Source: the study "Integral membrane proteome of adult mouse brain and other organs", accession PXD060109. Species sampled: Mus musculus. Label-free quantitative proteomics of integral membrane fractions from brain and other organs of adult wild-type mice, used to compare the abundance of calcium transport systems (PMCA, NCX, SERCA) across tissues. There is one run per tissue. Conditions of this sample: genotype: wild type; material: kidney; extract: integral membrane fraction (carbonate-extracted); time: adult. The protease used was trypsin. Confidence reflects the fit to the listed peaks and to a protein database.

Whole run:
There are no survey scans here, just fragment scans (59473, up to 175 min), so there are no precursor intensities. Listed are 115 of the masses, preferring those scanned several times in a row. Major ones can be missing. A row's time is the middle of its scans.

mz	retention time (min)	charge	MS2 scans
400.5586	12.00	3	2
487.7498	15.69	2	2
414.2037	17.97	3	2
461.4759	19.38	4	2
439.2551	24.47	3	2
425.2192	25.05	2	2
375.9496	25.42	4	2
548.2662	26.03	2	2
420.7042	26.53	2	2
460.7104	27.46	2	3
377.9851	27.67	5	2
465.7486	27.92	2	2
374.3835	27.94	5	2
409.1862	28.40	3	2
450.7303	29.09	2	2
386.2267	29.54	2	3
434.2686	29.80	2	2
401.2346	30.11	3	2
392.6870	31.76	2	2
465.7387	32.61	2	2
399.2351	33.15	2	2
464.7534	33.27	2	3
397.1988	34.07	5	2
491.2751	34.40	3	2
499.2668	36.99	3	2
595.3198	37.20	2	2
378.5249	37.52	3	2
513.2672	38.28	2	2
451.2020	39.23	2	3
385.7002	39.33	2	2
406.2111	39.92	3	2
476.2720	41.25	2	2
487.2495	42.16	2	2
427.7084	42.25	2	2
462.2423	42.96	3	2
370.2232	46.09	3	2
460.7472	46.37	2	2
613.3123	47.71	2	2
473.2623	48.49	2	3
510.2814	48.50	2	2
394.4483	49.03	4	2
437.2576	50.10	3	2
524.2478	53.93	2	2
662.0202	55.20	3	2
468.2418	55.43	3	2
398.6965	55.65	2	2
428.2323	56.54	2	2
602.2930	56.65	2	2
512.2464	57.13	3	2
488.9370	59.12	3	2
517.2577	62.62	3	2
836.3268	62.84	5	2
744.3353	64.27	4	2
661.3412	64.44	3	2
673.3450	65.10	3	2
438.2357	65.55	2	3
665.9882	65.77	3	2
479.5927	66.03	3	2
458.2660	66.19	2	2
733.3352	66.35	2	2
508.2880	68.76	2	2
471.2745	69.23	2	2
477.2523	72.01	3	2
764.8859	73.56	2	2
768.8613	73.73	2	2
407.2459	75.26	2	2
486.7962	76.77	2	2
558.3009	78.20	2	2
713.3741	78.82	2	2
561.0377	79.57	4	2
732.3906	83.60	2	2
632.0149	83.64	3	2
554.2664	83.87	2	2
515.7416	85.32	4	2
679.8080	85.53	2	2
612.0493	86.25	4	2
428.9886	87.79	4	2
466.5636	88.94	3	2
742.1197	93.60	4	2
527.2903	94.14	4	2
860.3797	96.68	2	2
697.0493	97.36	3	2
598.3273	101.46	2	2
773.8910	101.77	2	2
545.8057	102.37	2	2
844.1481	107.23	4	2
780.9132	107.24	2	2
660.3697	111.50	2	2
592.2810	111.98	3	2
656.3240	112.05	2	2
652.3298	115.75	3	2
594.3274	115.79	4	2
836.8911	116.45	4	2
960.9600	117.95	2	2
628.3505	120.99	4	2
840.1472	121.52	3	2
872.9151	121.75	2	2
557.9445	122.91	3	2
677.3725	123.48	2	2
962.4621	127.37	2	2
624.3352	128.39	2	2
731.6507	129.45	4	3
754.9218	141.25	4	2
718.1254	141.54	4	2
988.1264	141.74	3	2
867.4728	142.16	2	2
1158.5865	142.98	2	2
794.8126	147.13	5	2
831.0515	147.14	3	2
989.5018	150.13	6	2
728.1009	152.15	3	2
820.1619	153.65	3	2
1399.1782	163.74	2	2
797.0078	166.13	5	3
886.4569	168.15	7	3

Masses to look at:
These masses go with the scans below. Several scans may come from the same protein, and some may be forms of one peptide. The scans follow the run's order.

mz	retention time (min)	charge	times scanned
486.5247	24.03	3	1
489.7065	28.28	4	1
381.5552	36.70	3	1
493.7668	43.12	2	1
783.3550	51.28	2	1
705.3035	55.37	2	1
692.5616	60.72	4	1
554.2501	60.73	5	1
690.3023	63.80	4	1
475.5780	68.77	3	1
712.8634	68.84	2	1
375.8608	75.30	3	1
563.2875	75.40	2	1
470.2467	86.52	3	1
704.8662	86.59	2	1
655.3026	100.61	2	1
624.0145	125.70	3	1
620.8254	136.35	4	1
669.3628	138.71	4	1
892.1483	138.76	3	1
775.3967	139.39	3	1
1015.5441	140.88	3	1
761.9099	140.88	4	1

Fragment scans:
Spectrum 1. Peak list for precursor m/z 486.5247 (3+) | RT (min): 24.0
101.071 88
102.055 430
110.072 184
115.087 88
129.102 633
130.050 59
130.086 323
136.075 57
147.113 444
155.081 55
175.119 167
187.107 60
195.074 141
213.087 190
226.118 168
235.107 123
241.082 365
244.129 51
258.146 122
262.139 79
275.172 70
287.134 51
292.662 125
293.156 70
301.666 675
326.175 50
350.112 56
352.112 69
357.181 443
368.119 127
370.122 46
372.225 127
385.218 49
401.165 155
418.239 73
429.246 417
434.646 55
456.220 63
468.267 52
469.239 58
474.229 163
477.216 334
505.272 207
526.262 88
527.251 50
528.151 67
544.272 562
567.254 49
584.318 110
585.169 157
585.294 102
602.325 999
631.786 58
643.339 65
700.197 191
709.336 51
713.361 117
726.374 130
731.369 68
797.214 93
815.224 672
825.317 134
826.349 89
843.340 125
Peaks accounted for: 815.22 is b7, 129.10 is y1-H2O, 544.27 is y5, 147.11 is y1, 429.25 is y4, 130.09 is y1-NH3, 700.20 is b6, 110.07 is imm(H), 585.17 is b5, 372.23 is y3, 368.12 is b3, 258.15 is y2-NH3, 797.21 is b7-H2O, 101.07 is imm(Q), 526.26 is y5-H2O, 275.17 is y2, 528.15 is b4, 643.34 is y6, 350.11 is b3-H2O, 527.25 is y5-NH3
Top candidate: DDHC[Carbamidomethyl]GDDVDGPQK (confidence 99%)
Protein: Phospholipid-transporting ATPase IH (Atp11a, P98197)

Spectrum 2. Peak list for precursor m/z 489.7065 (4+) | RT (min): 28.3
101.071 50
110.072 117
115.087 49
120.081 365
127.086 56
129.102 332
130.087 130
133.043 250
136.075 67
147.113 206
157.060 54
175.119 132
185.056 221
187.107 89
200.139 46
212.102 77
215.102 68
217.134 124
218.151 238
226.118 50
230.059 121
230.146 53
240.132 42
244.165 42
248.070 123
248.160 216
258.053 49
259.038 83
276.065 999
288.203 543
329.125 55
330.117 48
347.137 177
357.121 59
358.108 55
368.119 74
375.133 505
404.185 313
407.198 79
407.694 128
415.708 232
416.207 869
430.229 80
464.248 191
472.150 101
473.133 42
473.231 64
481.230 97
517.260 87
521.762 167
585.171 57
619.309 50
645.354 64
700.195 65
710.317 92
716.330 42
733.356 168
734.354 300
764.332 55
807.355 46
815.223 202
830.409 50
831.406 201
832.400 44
Against scan 1, this peptide measures about 498.24 Da heavier. Recurring here: that scan's b3, b5, b6, b7 and y1.
Peaks accounted for: 129.10 is y1-H2O, 133.04 is imm(C(cam)), 218.15 is y2, 147.11 is y1, 815.22 is b7, 464.25 is y9^2, 521.76 is y10^2, 130.09 is y1-NH3, 110.07 is imm(H), 517.26 is y5, 430.23 is y4, 368.12 is b3, 700.20 is b6, 645.35 is y6, 585.17 is b5, 101.07 is imm(Q), 200.14 is y2-H2O
Top candidate: DDHC[Carbamidomethyl]GDDVDGPQKSPDAK (confidence 99%)
Protein: Phospholipid-transporting ATPase IH (Atp11a, P98197)

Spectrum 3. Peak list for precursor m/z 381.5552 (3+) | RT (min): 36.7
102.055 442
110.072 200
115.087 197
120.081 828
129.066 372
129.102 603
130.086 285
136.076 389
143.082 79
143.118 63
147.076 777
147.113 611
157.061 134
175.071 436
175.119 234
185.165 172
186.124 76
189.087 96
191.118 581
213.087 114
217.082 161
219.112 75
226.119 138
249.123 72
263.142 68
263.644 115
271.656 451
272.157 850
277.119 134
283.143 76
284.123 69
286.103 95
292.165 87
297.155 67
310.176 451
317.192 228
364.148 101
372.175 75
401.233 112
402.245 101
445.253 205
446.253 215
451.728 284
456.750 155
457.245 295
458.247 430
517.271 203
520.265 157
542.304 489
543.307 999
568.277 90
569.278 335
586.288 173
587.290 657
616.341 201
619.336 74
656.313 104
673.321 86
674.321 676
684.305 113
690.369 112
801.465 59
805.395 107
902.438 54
Peaks accounted for: 102.06 is imm(E), 457.25 is y8-NH3^2, 175.12 is y1, 517.27 is y4, 616.34 is y5, 185.17 is a2, 456.75 is y8-H2O^2, 401.23 is y7^2, 402.25 is y3
Top candidate: VIEGKVDQVR (confidence 90%)
Protein: Phospholipid-transporting ATPase IH (Atp11a, P98197)

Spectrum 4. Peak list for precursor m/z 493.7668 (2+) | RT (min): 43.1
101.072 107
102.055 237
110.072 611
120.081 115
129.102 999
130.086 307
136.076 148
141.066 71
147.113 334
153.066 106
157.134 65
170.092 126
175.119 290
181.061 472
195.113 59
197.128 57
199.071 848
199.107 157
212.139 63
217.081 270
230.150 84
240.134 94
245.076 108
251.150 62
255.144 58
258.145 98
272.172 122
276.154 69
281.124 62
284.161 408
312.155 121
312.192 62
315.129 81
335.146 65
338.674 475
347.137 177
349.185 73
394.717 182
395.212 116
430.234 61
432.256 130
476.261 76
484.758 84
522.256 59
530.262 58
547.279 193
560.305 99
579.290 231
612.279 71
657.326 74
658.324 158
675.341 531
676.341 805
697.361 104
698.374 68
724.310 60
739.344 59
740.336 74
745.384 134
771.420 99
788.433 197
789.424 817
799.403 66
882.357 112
Peaks accounted for: 129.10 is y1-H2O, 675.34 is y5, 147.11 is y1, 130.09 is y1-NH3, 102.06 is imm(E), 788.43 is y6, 547.28 is y4, 394.72 is y6^2, 658.32 is y5-NH3, 199.11 is b2, 432.26 is y3, 101.07 is imm(Q), 258.15 is y2-H2O, 484.76 is p-H2O^2, 657.33 is y5-H2O, 276.15 is y2, 312.19 is b3, 430.23 is y7^2, 530.26 is y4-NH3
Top candidate: [Formyl]-VALQDREK (confidence 90%)
Protein: Phospholipid-transporting ATPase IH (Atp11a, P98197)

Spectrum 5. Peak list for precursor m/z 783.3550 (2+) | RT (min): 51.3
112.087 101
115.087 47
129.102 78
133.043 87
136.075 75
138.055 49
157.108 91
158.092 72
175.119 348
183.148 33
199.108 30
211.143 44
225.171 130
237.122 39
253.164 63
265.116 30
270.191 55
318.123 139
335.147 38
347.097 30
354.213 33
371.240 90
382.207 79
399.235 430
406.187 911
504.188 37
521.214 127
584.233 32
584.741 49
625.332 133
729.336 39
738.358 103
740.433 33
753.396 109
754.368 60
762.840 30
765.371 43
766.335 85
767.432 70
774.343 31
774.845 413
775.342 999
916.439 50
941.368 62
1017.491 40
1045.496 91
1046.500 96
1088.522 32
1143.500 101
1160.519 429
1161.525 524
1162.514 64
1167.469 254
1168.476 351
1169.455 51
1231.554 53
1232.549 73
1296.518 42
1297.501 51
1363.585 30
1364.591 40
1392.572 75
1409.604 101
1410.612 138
Peaks accounted for: 406.19 is y3, 1161.53 is b9 13C, 399.24 is b3, 1160.52 is b9, 774.85 is p-NH3^2, 1168.48 is y9 13C, 175.12 is y1, 1167.47 is y9, 318.12 is y2-NH3, 1410.61 is y11 13C, 625.33 is b5, 521.21 is y4, 753.40 is b6, 1143.50 is b9-NH3, 1409.60 is y11, 112.09 is imm(R-NH3), 1046.50 is b8 13C, 157.11 is y1-H2O, 1045.50 is b8, 371.24 is a3, 133.04 is imm(C(cam)), 382.21 is b3-NH3, 136.08 is imm(Y), 1392.57 is y11-NH3, 1232.55 is b10 13C, 158.09 is y1-NH3, 253.16 is b2-NH3, 941.37 is y7, 270.19 is b2, 1231.55 is b10, 916.44 is b7, 1296.52 is y10, 335.15 is y2, 504.19 is y4-NH3, 584.23 is y9^2, 774.34 is p-H2O^2
Top candidate: RLEPEQYEDAC[Carbamidomethyl]R (confidence 99%)
Protein: Phospholipid-transporting ATPase IH (Atp11a, P98197)

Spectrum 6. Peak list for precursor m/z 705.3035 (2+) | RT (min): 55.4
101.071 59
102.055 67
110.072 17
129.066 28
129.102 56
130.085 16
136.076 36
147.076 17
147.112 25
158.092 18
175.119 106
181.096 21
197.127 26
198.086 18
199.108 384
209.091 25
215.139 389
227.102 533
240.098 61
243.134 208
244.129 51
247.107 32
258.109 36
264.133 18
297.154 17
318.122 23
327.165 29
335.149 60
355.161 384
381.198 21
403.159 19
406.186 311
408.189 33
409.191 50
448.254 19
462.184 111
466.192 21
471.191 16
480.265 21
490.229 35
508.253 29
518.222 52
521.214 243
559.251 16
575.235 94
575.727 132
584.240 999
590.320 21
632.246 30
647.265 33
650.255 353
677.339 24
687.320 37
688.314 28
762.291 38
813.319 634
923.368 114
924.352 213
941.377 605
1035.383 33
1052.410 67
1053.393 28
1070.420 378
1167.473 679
Relative to scan 5, the neutral mass is about 156.10 Da lighter. Shared peaks include that scan's y1, y2, y3, y4, y7, y9 and y9^2. Moved by the same mass: scan 5's b3 to 243.13 (b2 here).
Peaks accounted for: 584.24 is y9^2, 1167.47 is y9, 813.32 is y6, 941.38 is y7, 227.10 is int. EP, 215.14 is a2, 355.16 is int. PEQ, 199.11 is int. EP-CO, 1070.42 is y8, 650.26 is y5, 406.19 is y3, 521.21 is y4, 924.35 is y7-NH3, 243.13 is b2, 575.73 is y9-NH3^2, 923.37 is y7-H2O, 462.18 is y7-H2O^2, 175.12 is y1, 575.24 is y9-H2O^2, 1052.41 is y8-H2O, 102.06 is imm(E), 240.10 is int. EQ-H2O, 335.15 is y2, 101.07 is imm(Q), 518.22 is int. PEQY, 762.29 is int. PEQYED, 258.11 is int. EQ, 136.08 is imm(Y), 647.27 is int. PEQYE, 632.25 is y5-H2O, 1053.39 is y8-NH3, 209.09 is int. EP-H2O, 318.12 is y2-NH3, 158.09 is y1-NH3, 471.19 is y7^2
Top candidate: LEPEQYEDAC[Carbamidomethyl]R (confidence 99%)
Protein: Phospholipid-transporting ATPase IH (Atp11a, P98197)

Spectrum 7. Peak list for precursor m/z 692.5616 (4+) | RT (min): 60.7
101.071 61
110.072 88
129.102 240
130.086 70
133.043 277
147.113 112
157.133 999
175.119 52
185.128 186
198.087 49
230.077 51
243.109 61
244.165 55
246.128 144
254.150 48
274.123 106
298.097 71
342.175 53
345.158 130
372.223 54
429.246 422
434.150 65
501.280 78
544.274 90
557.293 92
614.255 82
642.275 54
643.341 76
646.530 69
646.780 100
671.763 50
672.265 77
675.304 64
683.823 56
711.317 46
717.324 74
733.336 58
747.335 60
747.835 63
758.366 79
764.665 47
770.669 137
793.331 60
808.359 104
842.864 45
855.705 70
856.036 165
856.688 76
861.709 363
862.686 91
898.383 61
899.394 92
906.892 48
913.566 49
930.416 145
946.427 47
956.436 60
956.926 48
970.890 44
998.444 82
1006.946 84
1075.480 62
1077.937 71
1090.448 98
Against scan 1, the neutral mass is about 1309.67 Da heavier. Shared peaks include that scan's y1, y3, y4, y5 and y6.
Peaks accounted for: 157.13 is a2, 429.25 is y4, 861.71 is y22^3, 133.04 is imm(C(cam)), 129.10 is y1-H2O, 185.13 is b2, 930.42 is y9, 246.13 is int. IC[Carbamidomethyl]-CO, 770.67 is y20^3, 345.16 is b3, 147.11 is y1, 274.12 is int. IC[Carbamidomethyl], 808.36 is y21^3, 646.78 is y22^4 13C, 1090.45 is y10, 899.39 is y23^3, 544.27 is y5, 110.07 is imm(H), 1006.95 is y18^2, 998.44 is y18-NH3^2, 614.26 is y11^2, 758.37 is y7, 672.27 is y12^2 13C, 643.34 is y6, 717.32 is y19^3, 298.10 is int. C[Carbamidomethyl]H, 130.09 is y1-NH3, 646.53 is y22^4, 434.15 is int. C[Carbamidomethyl]LC[Carbamidomethyl], 1075.48 is y19^2, 898.38 is y16-NH3^2, 101.07 is imm(Q), 956.44 is y17^2, 793.33 is y14^2, 372.22 is y3, 671.76 is y12^2, 906.89 is y16^2, 842.86 is y15^2
Top candidate: AIC[Carbamidomethyl]LC[Carbamidomethyl]HTVQVKDDHC[Carbamidomethyl]GDDVDGPQK (confidence 99%)
Protein: Phospholipid-transporting ATPase IH (Atp11a, P98197)

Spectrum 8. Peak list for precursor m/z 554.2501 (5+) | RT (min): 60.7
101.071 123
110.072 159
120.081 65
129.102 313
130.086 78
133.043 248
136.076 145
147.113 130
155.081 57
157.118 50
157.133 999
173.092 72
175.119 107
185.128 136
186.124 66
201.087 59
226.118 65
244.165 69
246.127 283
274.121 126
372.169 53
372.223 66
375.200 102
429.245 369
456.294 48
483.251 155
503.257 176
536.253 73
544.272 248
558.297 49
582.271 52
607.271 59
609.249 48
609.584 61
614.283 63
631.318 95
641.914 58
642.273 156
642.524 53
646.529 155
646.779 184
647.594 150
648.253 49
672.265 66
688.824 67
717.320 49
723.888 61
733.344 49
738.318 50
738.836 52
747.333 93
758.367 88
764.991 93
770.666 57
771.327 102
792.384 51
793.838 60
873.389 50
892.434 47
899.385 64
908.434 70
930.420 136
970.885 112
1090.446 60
Same neutral mass as scan 7, in a different charge state and at about the same time. Recurring here: that scan's y3, y4, y5, y7, y9, y10, y19^3 and y20^3.
Peaks accounted for: 157.13 is a2, 429.25 is y4, 129.10 is y1-H2O, 544.27 is y5, 133.04 is imm(C(cam)), 110.07 is imm(H), 185.13 is b2, 930.42 is y9, 147.11 is y1, 101.07 is imm(Q), 758.37 is y7, 130.09 is y1-NH3, 372.22 is y3, 1090.45 is y10, 770.67 is y20^3, 873.39 is y8, 717.32 is y19^3
Top candidate: AIC[Carbamidomethyl]LC[Carbamidomethyl]HTVQVKDDHC[Carbamidomethyl]GDDVDGPQK (confidence 99%)
Protein: Phospholipid-transporting ATPase IH (Atp11a, P98197)

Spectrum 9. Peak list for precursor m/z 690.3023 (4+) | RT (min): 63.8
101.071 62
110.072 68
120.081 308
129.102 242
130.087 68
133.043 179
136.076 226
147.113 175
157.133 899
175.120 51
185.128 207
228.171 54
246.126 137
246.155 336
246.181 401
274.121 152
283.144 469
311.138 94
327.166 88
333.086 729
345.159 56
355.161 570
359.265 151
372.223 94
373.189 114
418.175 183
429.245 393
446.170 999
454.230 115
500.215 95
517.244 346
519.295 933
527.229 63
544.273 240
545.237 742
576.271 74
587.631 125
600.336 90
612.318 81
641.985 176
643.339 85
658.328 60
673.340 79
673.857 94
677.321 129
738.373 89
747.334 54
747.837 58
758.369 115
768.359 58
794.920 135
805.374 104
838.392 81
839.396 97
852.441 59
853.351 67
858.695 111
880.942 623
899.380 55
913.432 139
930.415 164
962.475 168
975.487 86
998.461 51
Peaks accounted for: 157.13 is a2, 429.25 is y4, 129.10 is y1-H2O, 544.27 is y5, 185.13 is b2, 133.04 is imm(C(cam)), 147.11 is y1, 930.42 is y9, 758.37 is y7, 858.70 is y22^3, 839.40 is b14^2, 372.22 is y3, 643.34 is y6, 130.09 is y1-NH3, 110.07 is imm(H), 101.07 is imm(Q), 345.16 is b3
Top candidate: AIC[Carbamidomethyl]LC[Carbamidomethyl]HTVQVKDDHC[Trioxidation]GDDVDGPQK (confidence 35%); another sequence or form (confidence 65%)
Protein: Phospholipid-transporting ATPase IH (Atp11a, P98197), if the peptide is right

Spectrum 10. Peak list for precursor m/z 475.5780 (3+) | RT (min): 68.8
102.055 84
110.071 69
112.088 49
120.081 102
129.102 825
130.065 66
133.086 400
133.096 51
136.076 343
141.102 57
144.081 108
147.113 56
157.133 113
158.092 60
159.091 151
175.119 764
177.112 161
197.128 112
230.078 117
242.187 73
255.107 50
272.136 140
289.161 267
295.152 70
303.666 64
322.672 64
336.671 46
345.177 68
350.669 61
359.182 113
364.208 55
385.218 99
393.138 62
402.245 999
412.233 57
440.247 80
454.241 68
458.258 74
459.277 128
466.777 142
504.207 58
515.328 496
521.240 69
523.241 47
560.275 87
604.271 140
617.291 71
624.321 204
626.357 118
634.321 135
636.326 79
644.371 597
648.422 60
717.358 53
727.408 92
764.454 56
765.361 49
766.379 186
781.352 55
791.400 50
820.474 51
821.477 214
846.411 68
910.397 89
Peaks accounted for: 402.25 is y3, 175.12 is y1, 644.37 is y5, 515.33 is y4, 136.08 is imm(Y), 289.16 is y2, 272.14 is y2-NH3, 634.32 is b5, 626.36 is y5-H2O, 230.08 is int. DN, 385.22 is y3-NH3, 727.41 is y6-CH4SO, 910.40 is b7, 560.28 is b9-NH3^2, 102.06 is imm(E), 242.19 is b2, 617.29 is b5-NH3, 393.14 is int. DNY, 158.09 is y1-NH3, 781.35 is b6, 717.36 is b6-CH4SO, 791.40 is y6, 112.09 is imm(R-NH3)
Top candidate: LKDNYM[Oxidation]EILNR (confidence 95%)
Protein: Phospholipid-transporting ATPase IH (Atp11a, P98197)

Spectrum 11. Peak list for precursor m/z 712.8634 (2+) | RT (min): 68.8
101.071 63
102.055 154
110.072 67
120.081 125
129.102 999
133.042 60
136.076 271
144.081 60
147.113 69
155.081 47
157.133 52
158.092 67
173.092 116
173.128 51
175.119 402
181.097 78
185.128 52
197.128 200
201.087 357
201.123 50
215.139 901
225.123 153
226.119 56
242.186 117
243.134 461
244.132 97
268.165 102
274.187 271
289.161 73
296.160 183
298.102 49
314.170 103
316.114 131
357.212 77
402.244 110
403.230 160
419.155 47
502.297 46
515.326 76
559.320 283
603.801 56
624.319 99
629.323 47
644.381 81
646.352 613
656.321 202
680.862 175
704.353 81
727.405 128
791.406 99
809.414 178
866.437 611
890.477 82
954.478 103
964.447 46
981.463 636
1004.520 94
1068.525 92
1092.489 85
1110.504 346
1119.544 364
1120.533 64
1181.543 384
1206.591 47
The same neutral mass as scan 10, in a different charge state and at about the same time. The peaks in common include scan 10's b2, y1, y2, y3, y4, y5 and y6.
Peaks accounted for: 175.12 is y1, 1119.54 is b9-NH3, 136.08 is imm(Y), 656.32 is y10^2, 680.86 is p-CH4SO^2, 102.06 is imm(E), 727.41 is y6-CH4SO, 242.19 is b2, 402.24 is y3, 954.48 is y7, 624.32 is y10-CH4SO^2, 791.41 is y6, 1004.52 is y8-CH4SO, 1068.53 is y8, 890.48 is y7-CH4SO, 644.38 is y5, 704.35 is p-NH3^2, 357.21 is b3, 515.33 is y4, 289.16 is y2, 158.09 is y1-NH3
Top candidate: LKDNYM[Oxidation]EILNR (confidence 99%)
Protein: Phospholipid-transporting ATPase IH (Atp11a, P98197)
Another precursor seems to contribute: ELAEDGYSGVEVR, 2+, precursor 712.34. Ions: 243.13 is b2, 274.19 is y2, 314.17 is b3, 403.23 is y3, 502.30 is y4, 559.32 is y5, 646.35 is y6, 809.41 is y7, 866.44 is y8, 981.46 is y9, 1110.50 is y10, 1181.54 is y11

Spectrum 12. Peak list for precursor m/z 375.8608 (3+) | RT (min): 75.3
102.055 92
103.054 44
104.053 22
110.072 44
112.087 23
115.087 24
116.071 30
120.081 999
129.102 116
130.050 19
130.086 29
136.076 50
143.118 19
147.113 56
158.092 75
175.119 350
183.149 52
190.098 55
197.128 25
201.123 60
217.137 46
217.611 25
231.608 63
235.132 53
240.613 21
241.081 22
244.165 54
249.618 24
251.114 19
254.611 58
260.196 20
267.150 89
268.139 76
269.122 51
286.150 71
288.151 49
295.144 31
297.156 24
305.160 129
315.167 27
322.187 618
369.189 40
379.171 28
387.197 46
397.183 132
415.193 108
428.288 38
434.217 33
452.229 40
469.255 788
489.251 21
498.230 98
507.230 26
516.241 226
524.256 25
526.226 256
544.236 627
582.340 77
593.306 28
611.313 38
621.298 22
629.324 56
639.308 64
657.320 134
Peaks accounted for: 120.08 is imm(F), 469.26 is y3, 544.24 is b4, 322.19 is y2, 175.12 is y1, 526.23 is b4-H2O, 516.24 is a4, 657.32 is b5, 397.18 is b3-H2O, 305.16 is y2-NH3, 415.19 is b3, 102.06 is a1, 267.15 is int. FF-CO, 582.34 is y4, 268.14 is b2-H2O, 158.09 is y1-NH3, 286.15 is b2, 639.31 is b5-H2O, 629.32 is a5, 235.13 is y3^2, 269.12 is b2-NH3, 387.20 is a3, 452.23 is y3-NH3, 295.14 is int. FF, 112.09 is imm(R-NH3)
Top candidate: EREELFFR (confidence 99%)
Protein: Phospholipid-transporting ATPase IH (Atp11a, P98197)

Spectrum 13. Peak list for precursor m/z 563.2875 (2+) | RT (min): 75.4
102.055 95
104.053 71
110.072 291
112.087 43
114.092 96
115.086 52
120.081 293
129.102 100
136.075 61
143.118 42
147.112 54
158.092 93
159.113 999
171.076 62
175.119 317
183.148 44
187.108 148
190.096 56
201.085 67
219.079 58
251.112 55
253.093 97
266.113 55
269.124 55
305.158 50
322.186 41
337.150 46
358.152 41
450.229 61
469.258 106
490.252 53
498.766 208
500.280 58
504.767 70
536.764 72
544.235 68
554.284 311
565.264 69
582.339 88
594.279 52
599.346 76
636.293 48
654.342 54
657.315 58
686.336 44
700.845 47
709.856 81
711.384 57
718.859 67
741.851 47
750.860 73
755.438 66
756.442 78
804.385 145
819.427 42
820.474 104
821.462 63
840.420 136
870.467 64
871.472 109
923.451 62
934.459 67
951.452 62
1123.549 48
Same neutral mass as scan 12, at another charge and at about the same time. Recurring here: that scan's b4, b5, y1, y2, y3 and y4.
Peaks accounted for: 175.12 is y1, 554.28 is p-H2O^2, 120.08 is imm(F), 498.77 is y7^2, 804.39 is b6, 840.42 is y6, 469.26 is y3, 102.06 is a1, 158.09 is y1-NH3, 582.34 is y4, 544.24 is b4, 951.45 is b7, 657.32 is b5, 711.38 is y5, 269.12 is b2-NH3, 490.25 is y7-NH3^2, 305.16 is y2-NH3, 112.09 is imm(R-NH3), 322.19 is y2
Top candidate: EREELFFR (confidence 99%)
Protein: Phospholipid-transporting ATPase IH (Atp11a, P98197)

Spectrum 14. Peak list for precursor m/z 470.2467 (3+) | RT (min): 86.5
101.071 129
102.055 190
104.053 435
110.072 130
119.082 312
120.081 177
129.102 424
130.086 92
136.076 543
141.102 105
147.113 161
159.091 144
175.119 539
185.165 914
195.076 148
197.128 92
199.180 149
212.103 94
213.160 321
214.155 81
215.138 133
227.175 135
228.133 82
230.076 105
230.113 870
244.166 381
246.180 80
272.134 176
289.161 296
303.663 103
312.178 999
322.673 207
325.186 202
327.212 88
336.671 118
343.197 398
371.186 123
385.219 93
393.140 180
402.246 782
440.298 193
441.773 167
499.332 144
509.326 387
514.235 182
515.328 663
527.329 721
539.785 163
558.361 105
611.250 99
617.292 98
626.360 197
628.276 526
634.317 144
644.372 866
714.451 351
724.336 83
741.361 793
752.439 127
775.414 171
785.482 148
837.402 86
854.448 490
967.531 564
Relative to scan 10, the neutral mass is about 15.99 Da lighter. Shared peaks include scan 10's b5, y1, y2, y3, y4 and y5. Shifted by that mass: scan 10's y6 to 775.41.
Peaks accounted for: 644.37 is y5, 402.25 is y3, 515.33 is y4, 136.08 is imm(Y), 175.12 is y1, 104.05 is imm(M), 289.16 is y2, 626.36 is y5-H2O, 102.06 is imm(E), 393.14 is int. DNY, 272.13 is y2-NH3, 775.41 is y6, 634.32 is b5, 617.29 is b5-NH3, 385.22 is y3-NH3
Top candidate: LKDNYMEILNR (confidence 99%)
Protein: Phospholipid-transporting ATPase IH (Atp11a, P98197)
Another precursor seems to contribute: VLTQLLLNSDHR, 3+, precursor 470.27. Ions: 213.16 is b2, 312.18 is y2, 514.24 is y4, 628.28 is y5, 741.36 is y6, 854.45 is y7, 967.53 is y8

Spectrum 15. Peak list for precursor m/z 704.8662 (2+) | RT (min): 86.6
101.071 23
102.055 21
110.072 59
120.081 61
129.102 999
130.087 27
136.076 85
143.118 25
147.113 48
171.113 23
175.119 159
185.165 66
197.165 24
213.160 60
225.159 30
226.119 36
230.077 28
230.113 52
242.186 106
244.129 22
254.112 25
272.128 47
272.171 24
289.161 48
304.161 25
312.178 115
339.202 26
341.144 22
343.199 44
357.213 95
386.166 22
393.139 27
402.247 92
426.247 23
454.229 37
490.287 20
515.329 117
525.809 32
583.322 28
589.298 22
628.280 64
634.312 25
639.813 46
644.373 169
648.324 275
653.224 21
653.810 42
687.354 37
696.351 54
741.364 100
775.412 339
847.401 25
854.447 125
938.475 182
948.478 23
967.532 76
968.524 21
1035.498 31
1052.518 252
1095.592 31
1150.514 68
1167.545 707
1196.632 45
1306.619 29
The same neutral mass as scan 14, at another charge and at about the same time. Shared peaks include scan 14's y1, y2, y3, y4, y5 and y6.
Peaks accounted for: 1167.55 is y9, 775.41 is y6, 648.32 is y10^2, 1052.52 is y8, 938.48 is y7, 644.37 is y5, 175.12 is y1, 515.33 is y4, 242.19 is b2, 357.21 is b3, 402.25 is y3, 136.08 is imm(Y), 1150.51 is y9-NH3, 696.35 is p-NH3^2, 289.16 is y2, 639.81 is y10-NH3^2, 454.23 is b4-NH3, 1035.50 is y8-NH3, 225.16 is b2-NH3, 230.08 is int. DN, 393.14 is int. DNY, 339.20 is b3-H2O, 244.13 is int. KD, 102.06 is imm(E)
Top candidate: LKDNYMEILNR (confidence 99%)
Protein: Phospholipid-transporting ATPase IH (Atp11a, P98197)

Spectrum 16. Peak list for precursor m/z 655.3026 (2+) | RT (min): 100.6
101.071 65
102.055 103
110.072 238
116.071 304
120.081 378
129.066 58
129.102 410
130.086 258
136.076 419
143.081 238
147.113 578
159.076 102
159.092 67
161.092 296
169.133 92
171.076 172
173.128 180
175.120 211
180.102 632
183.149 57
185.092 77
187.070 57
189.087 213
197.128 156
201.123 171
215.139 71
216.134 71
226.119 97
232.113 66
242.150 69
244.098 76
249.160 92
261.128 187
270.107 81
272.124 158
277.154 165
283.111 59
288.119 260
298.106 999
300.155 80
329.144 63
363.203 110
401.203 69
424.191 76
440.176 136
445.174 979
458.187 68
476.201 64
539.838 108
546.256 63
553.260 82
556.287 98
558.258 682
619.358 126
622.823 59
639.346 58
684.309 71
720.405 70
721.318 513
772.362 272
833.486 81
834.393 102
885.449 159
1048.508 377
Peaks accounted for: 298.11 is y2, 445.17 is y3, 558.26 is y4, 147.11 is y1, 721.32 is y5, 136.08 is imm(Y), 129.10 is y1-H2O, 120.08 is imm(F), 161.09 is a2, 288.12 is int. TGE, 130.09 is y1-NH3, 189.09 is b2, 171.08 is b2-H2O, 277.15 is int. IY, 272.12 is b3-H2O, 102.06 is imm(E), 159.08 is int. TG, 249.16 is int. IY-CO, 270.11 is int. TGE-H2O, 300.16 is int. GEI, 401.20 is int. TGEI, 458.19 is b5-H2O, 476.20 is b5, 329.14 is b4-H2O, 187.07 is int. GE
Top candidate: STTGEIYLFC[Trioxidation]K (confidence 90%)
Protein: Phospholipid-transporting ATPase IH (Atp11a, P98197)

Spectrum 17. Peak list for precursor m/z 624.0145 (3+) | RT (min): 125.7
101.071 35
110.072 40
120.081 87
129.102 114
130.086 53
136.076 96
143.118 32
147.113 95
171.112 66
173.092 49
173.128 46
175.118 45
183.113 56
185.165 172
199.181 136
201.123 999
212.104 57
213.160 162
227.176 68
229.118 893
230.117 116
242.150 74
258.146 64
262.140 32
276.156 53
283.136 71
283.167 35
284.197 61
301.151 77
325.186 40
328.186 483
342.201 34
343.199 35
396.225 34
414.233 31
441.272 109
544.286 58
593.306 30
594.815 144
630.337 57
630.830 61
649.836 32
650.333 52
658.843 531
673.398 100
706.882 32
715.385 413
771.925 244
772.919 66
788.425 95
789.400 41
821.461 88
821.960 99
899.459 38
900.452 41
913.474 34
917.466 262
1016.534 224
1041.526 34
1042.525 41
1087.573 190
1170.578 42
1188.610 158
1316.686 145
Peaks accounted for: 201.12 is a2, 229.12 is b2, 658.84 is y12^2, 328.19 is b3, 715.39 is y13^2, 917.47 is y7, 771.93 is y14^2, 1016.53 is y8, 1087.57 is y9, 185.17 is int. LV-CO, 213.16 is int. LV, 1188.61 is y10, 1316.69 is y12, 594.82 is y10^2, 199.18 is int. LL-CO, 129.10 is y1-H2O, 441.27 is b4, 673.40 is y5, 821.96 is y15^2 13C, 788.43 is y6, 147.11 is y1, 821.46 is y15^2, 301.15 is int. GATA, 242.15 is int. LQ, 227.18 is int. LL, 171.11 is int. LG, 258.15 is y2-H2O, 284.20 is int. LLG, 544.29 is y9^2, 630.34 is y11^2, 130.09 is y1-NH3, 276.16 is y2, 650.33 is y12-NH3^2, 173.09 is int. AT, 899.46 is y7-H2O, 343.20 is int. LGAT, 101.07 is imm(Q), 143.12 is int. LG-CO, 649.84 is y12-H2O^2
Top candidate: DLVLLGATAVEDRLQEK (confidence 99%)
Protein: Phospholipid-transporting ATPase IH (Atp11a, P98197)

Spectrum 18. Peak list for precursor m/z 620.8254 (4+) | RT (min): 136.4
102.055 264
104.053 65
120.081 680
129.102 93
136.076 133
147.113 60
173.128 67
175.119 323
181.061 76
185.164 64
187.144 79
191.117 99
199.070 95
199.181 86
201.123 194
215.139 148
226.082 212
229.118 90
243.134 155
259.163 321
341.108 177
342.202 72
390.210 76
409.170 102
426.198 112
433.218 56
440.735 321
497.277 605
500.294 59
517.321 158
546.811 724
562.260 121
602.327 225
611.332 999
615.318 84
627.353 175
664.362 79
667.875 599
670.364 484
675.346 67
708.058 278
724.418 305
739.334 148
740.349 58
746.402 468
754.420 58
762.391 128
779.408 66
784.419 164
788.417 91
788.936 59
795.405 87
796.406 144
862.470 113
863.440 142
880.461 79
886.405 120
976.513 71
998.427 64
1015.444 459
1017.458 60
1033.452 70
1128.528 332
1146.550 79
Peaks accounted for: 611.33 is y10^2, 546.81 is y9^2, 120.08 is imm(F), 497.28 is y8^2, 667.88 is y11^2, 670.36 is y16^3, 746.40 is y18^3, 1015.44 is b8-H2O, 1128.53 is b9-H2O, 175.12 is y1, 259.16 is y4^2, 440.74 is y7^2, 724.42 is y12^2, 708.06 is y17^3, 102.06 is a1, 602.33 is y10-H2O^2, 226.08 is b2-H2O, 201.12 is int. DI-CO, 341.11 is b3-H2O, 627.35 is y15^3, 784.42 is y19^3, 517.32 is y4, 243.13 is int. IE, 215.14 is int. LT, 739.33 is b6-H2O, 863.44 is y7-NH3, 762.39 is y6-NH3, 562.26 is int. ERFE, 886.41 is b7-H2O, 862.47 is y14^2, 229.12 is int. DI, 615.32 is y5-NH3, 187.14 is int. LT-CO, 880.46 is y7, 1146.55 is b9, 390.21 is y6^2, 342.20 is int. LEV, 976.51 is y8-NH3, 1033.45 is b8, 779.41 is y6, 788.94 is y13^2, 500.29 is y4-NH3, 433.22 is int. ERF
Top candidate: ENDIERFELLEVLTFDSVRR (confidence 99%)
Protein: Phospholipid-transporting ATPase IH (Atp11a, P98197)

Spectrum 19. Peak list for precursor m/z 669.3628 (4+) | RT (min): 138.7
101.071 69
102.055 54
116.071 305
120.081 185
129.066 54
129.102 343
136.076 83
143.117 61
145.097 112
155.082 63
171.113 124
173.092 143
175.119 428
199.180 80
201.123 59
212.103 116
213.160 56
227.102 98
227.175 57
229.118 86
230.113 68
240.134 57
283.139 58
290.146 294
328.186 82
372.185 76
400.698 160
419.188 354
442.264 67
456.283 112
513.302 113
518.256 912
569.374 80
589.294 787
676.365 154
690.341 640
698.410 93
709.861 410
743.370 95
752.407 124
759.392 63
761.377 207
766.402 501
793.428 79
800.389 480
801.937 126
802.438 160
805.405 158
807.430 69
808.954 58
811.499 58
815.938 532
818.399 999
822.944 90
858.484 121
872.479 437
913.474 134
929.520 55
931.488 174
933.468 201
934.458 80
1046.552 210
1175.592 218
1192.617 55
Peaks accounted for: 818.40 is y8, 518.26 is y4, 589.29 is y5, 690.34 is y6, 815.94 is b14^2, 766.40 is b13^2, 800.39 is y8-H2O, 872.48 is b15^2, 175.12 is y1, 709.86 is b12^2, 419.19 is y3, 290.15 is y2, 1175.59 is b10, 1046.55 is b9, 761.38 is y7, 933.47 is b8, 931.49 is y9, 400.70 is y8-H2O^2, 805.41 is b7, 676.37 is b6, 173.09 is int. AT, 913.47 is y9-H2O, 171.11 is int. LG, 212.10 is int. GAT-H2O, 513.30 is b5, 145.10 is int. AT-CO, 456.28 is int. KDLV, 743.37 is y7-H2O, 229.12 is int. DL, 136.08 is imm(Y), 328.19 is int. DLV, 199.18 is int. LL-CO, 372.19 is y7-H2O^2, 807.43 is b14-NH3^2, 101.07 is imm(Q), 230.11 is int. GAT, 442.26 is b4, 155.08 is int. AT-H2O, 143.12 is int. LG-CO, 201.12 is int. DL-CO, 227.18 is int. LL, 213.16 is int. LV, 129.07 is int. GA, 102.06 is imm(E)
Top candidate: KLAEAYEQIEKDLVLLGATAVEDR (confidence 99%)
Protein: Phospholipid-transporting ATPase IH (Atp11a, P98197)

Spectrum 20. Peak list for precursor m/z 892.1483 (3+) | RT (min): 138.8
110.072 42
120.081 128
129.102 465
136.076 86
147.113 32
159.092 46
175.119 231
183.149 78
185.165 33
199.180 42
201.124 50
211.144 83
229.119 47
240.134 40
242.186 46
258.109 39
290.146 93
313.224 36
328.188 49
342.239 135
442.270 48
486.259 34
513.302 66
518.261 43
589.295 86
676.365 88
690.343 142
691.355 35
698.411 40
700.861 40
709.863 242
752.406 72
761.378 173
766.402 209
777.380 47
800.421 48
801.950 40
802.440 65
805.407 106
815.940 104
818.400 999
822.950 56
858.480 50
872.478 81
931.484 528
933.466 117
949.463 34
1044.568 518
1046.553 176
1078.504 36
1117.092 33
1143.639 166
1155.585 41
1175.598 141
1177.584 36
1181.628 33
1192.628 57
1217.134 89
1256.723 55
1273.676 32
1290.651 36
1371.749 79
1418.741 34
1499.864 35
The same neutral mass as scan 19, in a different charge state and at about the same time. Recurring here: scan 19's y1, y2, y4, y5, y6, y7, y8 and y9.
Peaks accounted for: 818.40 is y8, 931.48 is y9, 1044.57 is y10, 709.86 is b12^2, 175.12 is y1, 766.40 is b13^2, 1046.55 is b9, 761.38 is y7, 1143.64 is y11, 690.34 is y6, 1175.60 is b10, 933.47 is b8, 805.41 is b7, 815.94 is b14^2, 290.15 is y2, 1217.13 is y22^2, 676.37 is b6, 136.08 is imm(Y), 589.30 is y5, 872.48 is b15^2, 1371.75 is y13, 513.30 is b5, 1256.72 is y12, 201.12 is int. DL-CO, 328.19 is int. DLV, 442.27 is b4, 229.12 is int. DL, 242.19 is b2, 518.26 is y4, 700.86 is b12-H2O^2, 258.11 is int. EQ, 313.22 is b3, 1499.86 is y14, 486.26 is int. IEKD, 1117.09 is y20^2, 1273.68 is y23^2
Top candidate: KLAEAYEQIEKDLVLLGATAVEDR (confidence 99%)
Protein: Phospholipid-transporting ATPase IH (Atp11a, P98197)

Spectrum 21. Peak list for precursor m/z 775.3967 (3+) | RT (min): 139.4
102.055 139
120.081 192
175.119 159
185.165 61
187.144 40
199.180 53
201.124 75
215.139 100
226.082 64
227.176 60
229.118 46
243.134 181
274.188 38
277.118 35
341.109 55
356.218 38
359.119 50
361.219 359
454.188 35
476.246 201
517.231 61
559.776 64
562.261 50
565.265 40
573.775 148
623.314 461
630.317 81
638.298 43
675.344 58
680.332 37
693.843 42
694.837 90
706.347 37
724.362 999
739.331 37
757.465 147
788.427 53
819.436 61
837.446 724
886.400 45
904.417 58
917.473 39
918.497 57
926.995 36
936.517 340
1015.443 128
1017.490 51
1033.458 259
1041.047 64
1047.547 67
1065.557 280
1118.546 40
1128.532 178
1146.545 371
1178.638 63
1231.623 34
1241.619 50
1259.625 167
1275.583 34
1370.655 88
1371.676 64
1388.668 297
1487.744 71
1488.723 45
Relative to scan 18, this peptide measures about 156.10 Da lighter. The peaks in common include that scan's b8, b9 and y1. Moved by the same mass: that scan's y4 to 361.22 (y3 here), y6 to 623.31 (y5 here), y7 to 724.36 (y6 here).
Peaks accounted for: 724.36 is y6, 837.45 is y7, 623.31 is y5, 1146.55 is b9, 361.22 is y3, 936.52 is y8, 1388.67 is b11, 1065.56 is y9, 1033.46 is b8, 476.25 is y4, 120.08 is imm(F), 243.13 is int. IE, 1128.53 is b9-H2O, 1259.63 is b10, 175.12 is y1, 573.78 is b9^2, 102.06 is a1, 1015.44 is b8-H2O, 215.14 is int. LT, 694.84 is b11^2, 1370.66 is b11-H2O, 630.32 is b10^2, 201.12 is int. DI-CO, 1487.74 is b12, 1047.55 is y9-H2O, 226.08 is b2-H2O, 1041.05 is y17^2, 1178.64 is y10, 517.23 is b8^2, 819.44 is y7-H2O, 227.18 is int. LL, 904.42 is b7, 918.50 is y8-H2O, 341.11 is b3-H2O, 199.18 is int. LL-CO, 1017.49 is b17-NH3^2, 359.12 is b3, 562.26 is int. ERFE, 1241.62 is b10-H2O, 229.12 is int. DI, 886.40 is b7-H2O, 1118.55 is a9, 565.27 is b9-NH3^2, 187.14 is int. LT-CO, 274.19 is y2, 356.22 is int. ELL, 739.33 is b6-H2O, 706.35 is y6-H2O, 927.00 is y15^2, 454.19 is b4-H2O, 277.12 is int. FE, 1231.62 is a10
Top candidate: ENDIERFELLEVLTFDSVR (confidence 99%)
Protein: Phospholipid-transporting ATPase IH (Atp11a, P98197)

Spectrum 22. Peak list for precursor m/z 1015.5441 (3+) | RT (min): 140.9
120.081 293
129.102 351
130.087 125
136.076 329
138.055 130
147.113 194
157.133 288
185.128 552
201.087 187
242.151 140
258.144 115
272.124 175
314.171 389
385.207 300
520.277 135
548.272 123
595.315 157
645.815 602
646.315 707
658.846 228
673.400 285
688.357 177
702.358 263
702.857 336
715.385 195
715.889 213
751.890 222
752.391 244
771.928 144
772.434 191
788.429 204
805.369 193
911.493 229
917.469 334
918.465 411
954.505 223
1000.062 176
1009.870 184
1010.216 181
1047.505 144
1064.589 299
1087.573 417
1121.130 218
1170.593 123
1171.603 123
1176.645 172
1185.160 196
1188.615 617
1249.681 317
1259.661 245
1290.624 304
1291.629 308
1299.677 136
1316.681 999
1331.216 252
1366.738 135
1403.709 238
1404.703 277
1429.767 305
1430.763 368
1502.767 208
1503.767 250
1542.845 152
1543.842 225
Relative to scan 17, this peptide measures about 1174.59 Da heavier. Recurring here: that scan's y6, y7, y9, y10, y12, y12^2, y13^2 and y14^2. Shifted by that mass: that scan's b2 to 1403.71 (b12 here), b3 to 1502.77 (b13 here).
Peaks accounted for: 1316.68 is y12, 646.32 is b11^2 13C, 1188.62 is y10, 645.82 is b11^2, 185.13 is b2, 1087.57 is y9, 918.47 is b8, 314.17 is b3, 1430.76 is y25^2, 129.10 is y1-H2O, 702.86 is b12^2 13C, 917.47 is y7, 136.08 is imm(Y), 1291.63 is b11 13C, 1429.77 is y13, 1290.62 is b11, 385.21 is b4, 1064.59 is b20^2, 157.13 is a2, 673.40 is y5, 1404.70 is b12 13C, 702.36 is b12^2, 1503.77 is b13 13C, 1259.66 is y11, 752.39 is b13^2 13C, 1403.71 is b12, 658.85 is y12^2, 1543.84 is y14 13C, 751.89 is b13^2, 715.89 is y13^2 13C, 1502.77 is b13, 788.43 is y6, 715.39 is y13^2, 147.11 is y1, 805.37 is b7, 772.43 is y14^2 13C, 201.09 is int. AE, 1009.87 is p-NH3^3, 272.12 is int. AEA, 1542.85 is y14, 771.93 is y14^2, 1047.51 is b9, 242.15 is int. QI, 520.28 is a5, 130.09 is y1-NH3, 1171.60 is y10-NH3, 548.27 is b5, 258.14 is y2-H2O
Top candidate: LAEAYEQIEKDLVLLGATAVEDRLQEK (confidence 99%)
Protein: Phospholipid-transporting ATPase IH (Atp11a, P98197)

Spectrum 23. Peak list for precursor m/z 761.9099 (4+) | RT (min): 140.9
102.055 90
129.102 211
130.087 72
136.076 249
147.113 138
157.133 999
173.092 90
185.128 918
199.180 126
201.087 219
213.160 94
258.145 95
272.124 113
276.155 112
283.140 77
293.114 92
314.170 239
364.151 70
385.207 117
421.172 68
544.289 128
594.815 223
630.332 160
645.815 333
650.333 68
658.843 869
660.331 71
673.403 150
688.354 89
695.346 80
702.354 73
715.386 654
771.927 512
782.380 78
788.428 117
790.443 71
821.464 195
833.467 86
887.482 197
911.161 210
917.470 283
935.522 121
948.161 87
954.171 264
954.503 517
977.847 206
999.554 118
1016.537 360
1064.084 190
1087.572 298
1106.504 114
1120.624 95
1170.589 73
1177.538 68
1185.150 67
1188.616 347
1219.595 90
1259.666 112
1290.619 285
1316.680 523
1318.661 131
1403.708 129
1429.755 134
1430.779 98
Same neutral mass as scan 22, at another charge and at about the same time. Shared peaks include that scan's y9, y10, y11, y12, y12^2, y13, y13^2 and y14^2.
Peaks accounted for: 157.13 is a2, 185.13 is b2, 658.84 is y12^2, 715.39 is y13^2, 1316.68 is y12, 954.50 is y25^3 13C, 771.93 is y14^2, 1016.54 is y8, 1188.62 is y10, 645.82 is b11^2, 1087.57 is y9, 1290.62 is b11, 917.47 is y7, 954.17 is y25^3, 136.08 is imm(Y), 314.17 is b3, 594.82 is y10^2, 201.09 is int. AE, 129.10 is y1-H2O, 911.16 is y24^3, 977.85 is y26^3, 887.48 is y23^3, 821.46 is y15^2, 1064.08 is y19^2, 630.33 is y11^2, 673.40 is y5, 147.11 is y1, 1429.76 is y13, 1403.71 is b12, 544.29 is y9^2, 935.52 is y17^2, 999.55 is y18^2, 385.21 is b4, 788.43 is y6, 272.12 is int. AEA, 1259.67 is y11, 276.16 is y2, 258.15 is y2-H2O, 1120.62 is y20^2, 213.16 is int. LV, 293.11 is int. YE, 173.09 is int. AT, 102.06 is imm(E), 702.35 is b12^2, 130.09 is y1-NH3, 364.15 is int. EAY, 650.33 is y12-NH3^2, 421.17 is int. YEQ
Top candidate: LAEAYEQIEKDLVLLGATAVEDRLQEK (confidence 99%)
Protein: Phospholipid-transporting ATPase IH (Atp11a, P98197)

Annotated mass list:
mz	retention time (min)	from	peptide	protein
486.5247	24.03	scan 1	DDHC[Carbamidomethyl]GDDVDGPQK	Atp11a
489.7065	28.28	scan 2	DDHC[Carbamidomethyl]GDDVDGPQKSPDAK	Atp11a
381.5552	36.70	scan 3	VIEGKVDQVR	Atp11a
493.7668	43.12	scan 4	[Formyl]-VALQDREK	Atp11a
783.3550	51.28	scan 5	RLEPEQYEDAC[Carbamidomethyl]R	Atp11a
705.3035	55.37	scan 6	LEPEQYEDAC[Carbamidomethyl]R	Atp11a
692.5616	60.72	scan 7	AIC[Carbamidomethyl]LC[Carbamidomethyl]HTVQVKDDHC[Carbamidomethyl]GDDVDGPQK	Atp11a
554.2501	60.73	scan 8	AIC[Carbamidomethyl]LC[Carbamidomethyl]HTVQVKDDHC[Carbamidomethyl]GDDVDGPQK	Atp11a
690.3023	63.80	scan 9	AIC[Carbamidomethyl]LC[Carbamidomethyl]HTVQVKDDHC[Trioxidation]GDDVDGPQK (only a guess)	Atp11a, if the peptide is right
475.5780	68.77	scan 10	LKDNYM[Oxidation]EILNR	Atp11a
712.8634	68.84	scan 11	LKDNYM[Oxidation]EILNR	Atp11a
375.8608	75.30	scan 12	EREELFFR	Atp11a
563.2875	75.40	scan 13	EREELFFR	Atp11a
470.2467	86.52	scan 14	LKDNYMEILNR	Atp11a
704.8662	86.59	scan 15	LKDNYMEILNR	Atp11a
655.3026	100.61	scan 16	STTGEIYLFC[Trioxidation]K	Atp11a
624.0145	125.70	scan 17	DLVLLGATAVEDRLQEK	Atp11a
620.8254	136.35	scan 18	ENDIERFELLEVLTFDSVRR	Atp11a
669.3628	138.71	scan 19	KLAEAYEQIEKDLVLLGATAVEDR	Atp11a
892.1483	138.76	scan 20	KLAEAYEQIEKDLVLLGATAVEDR	Atp11a
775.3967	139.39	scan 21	ENDIERFELLEVLTFDSVR	Atp11a
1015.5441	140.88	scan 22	LAEAYEQIEKDLVLLGATAVEDRLQEK	Atp11a
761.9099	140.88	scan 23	LAEAYEQIEKDLVLLGATAVEDRLQEK	Atp11a

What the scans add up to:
- Scans 1, 2, 3, 4, 5, 6, 7, 8, 10, 11, 12, 13, 14, 15, 16, 17, 18, 19, 20, 21, 22 and 23: 15 peptides of Phospholipid-transporting ATPase IH (Atp11a, P98197). These scans cover residues 466-502, 530-560, 568-578, 588-597, 617-628 and 635-670 of its 1187 residues. Scan 9 may belong here too.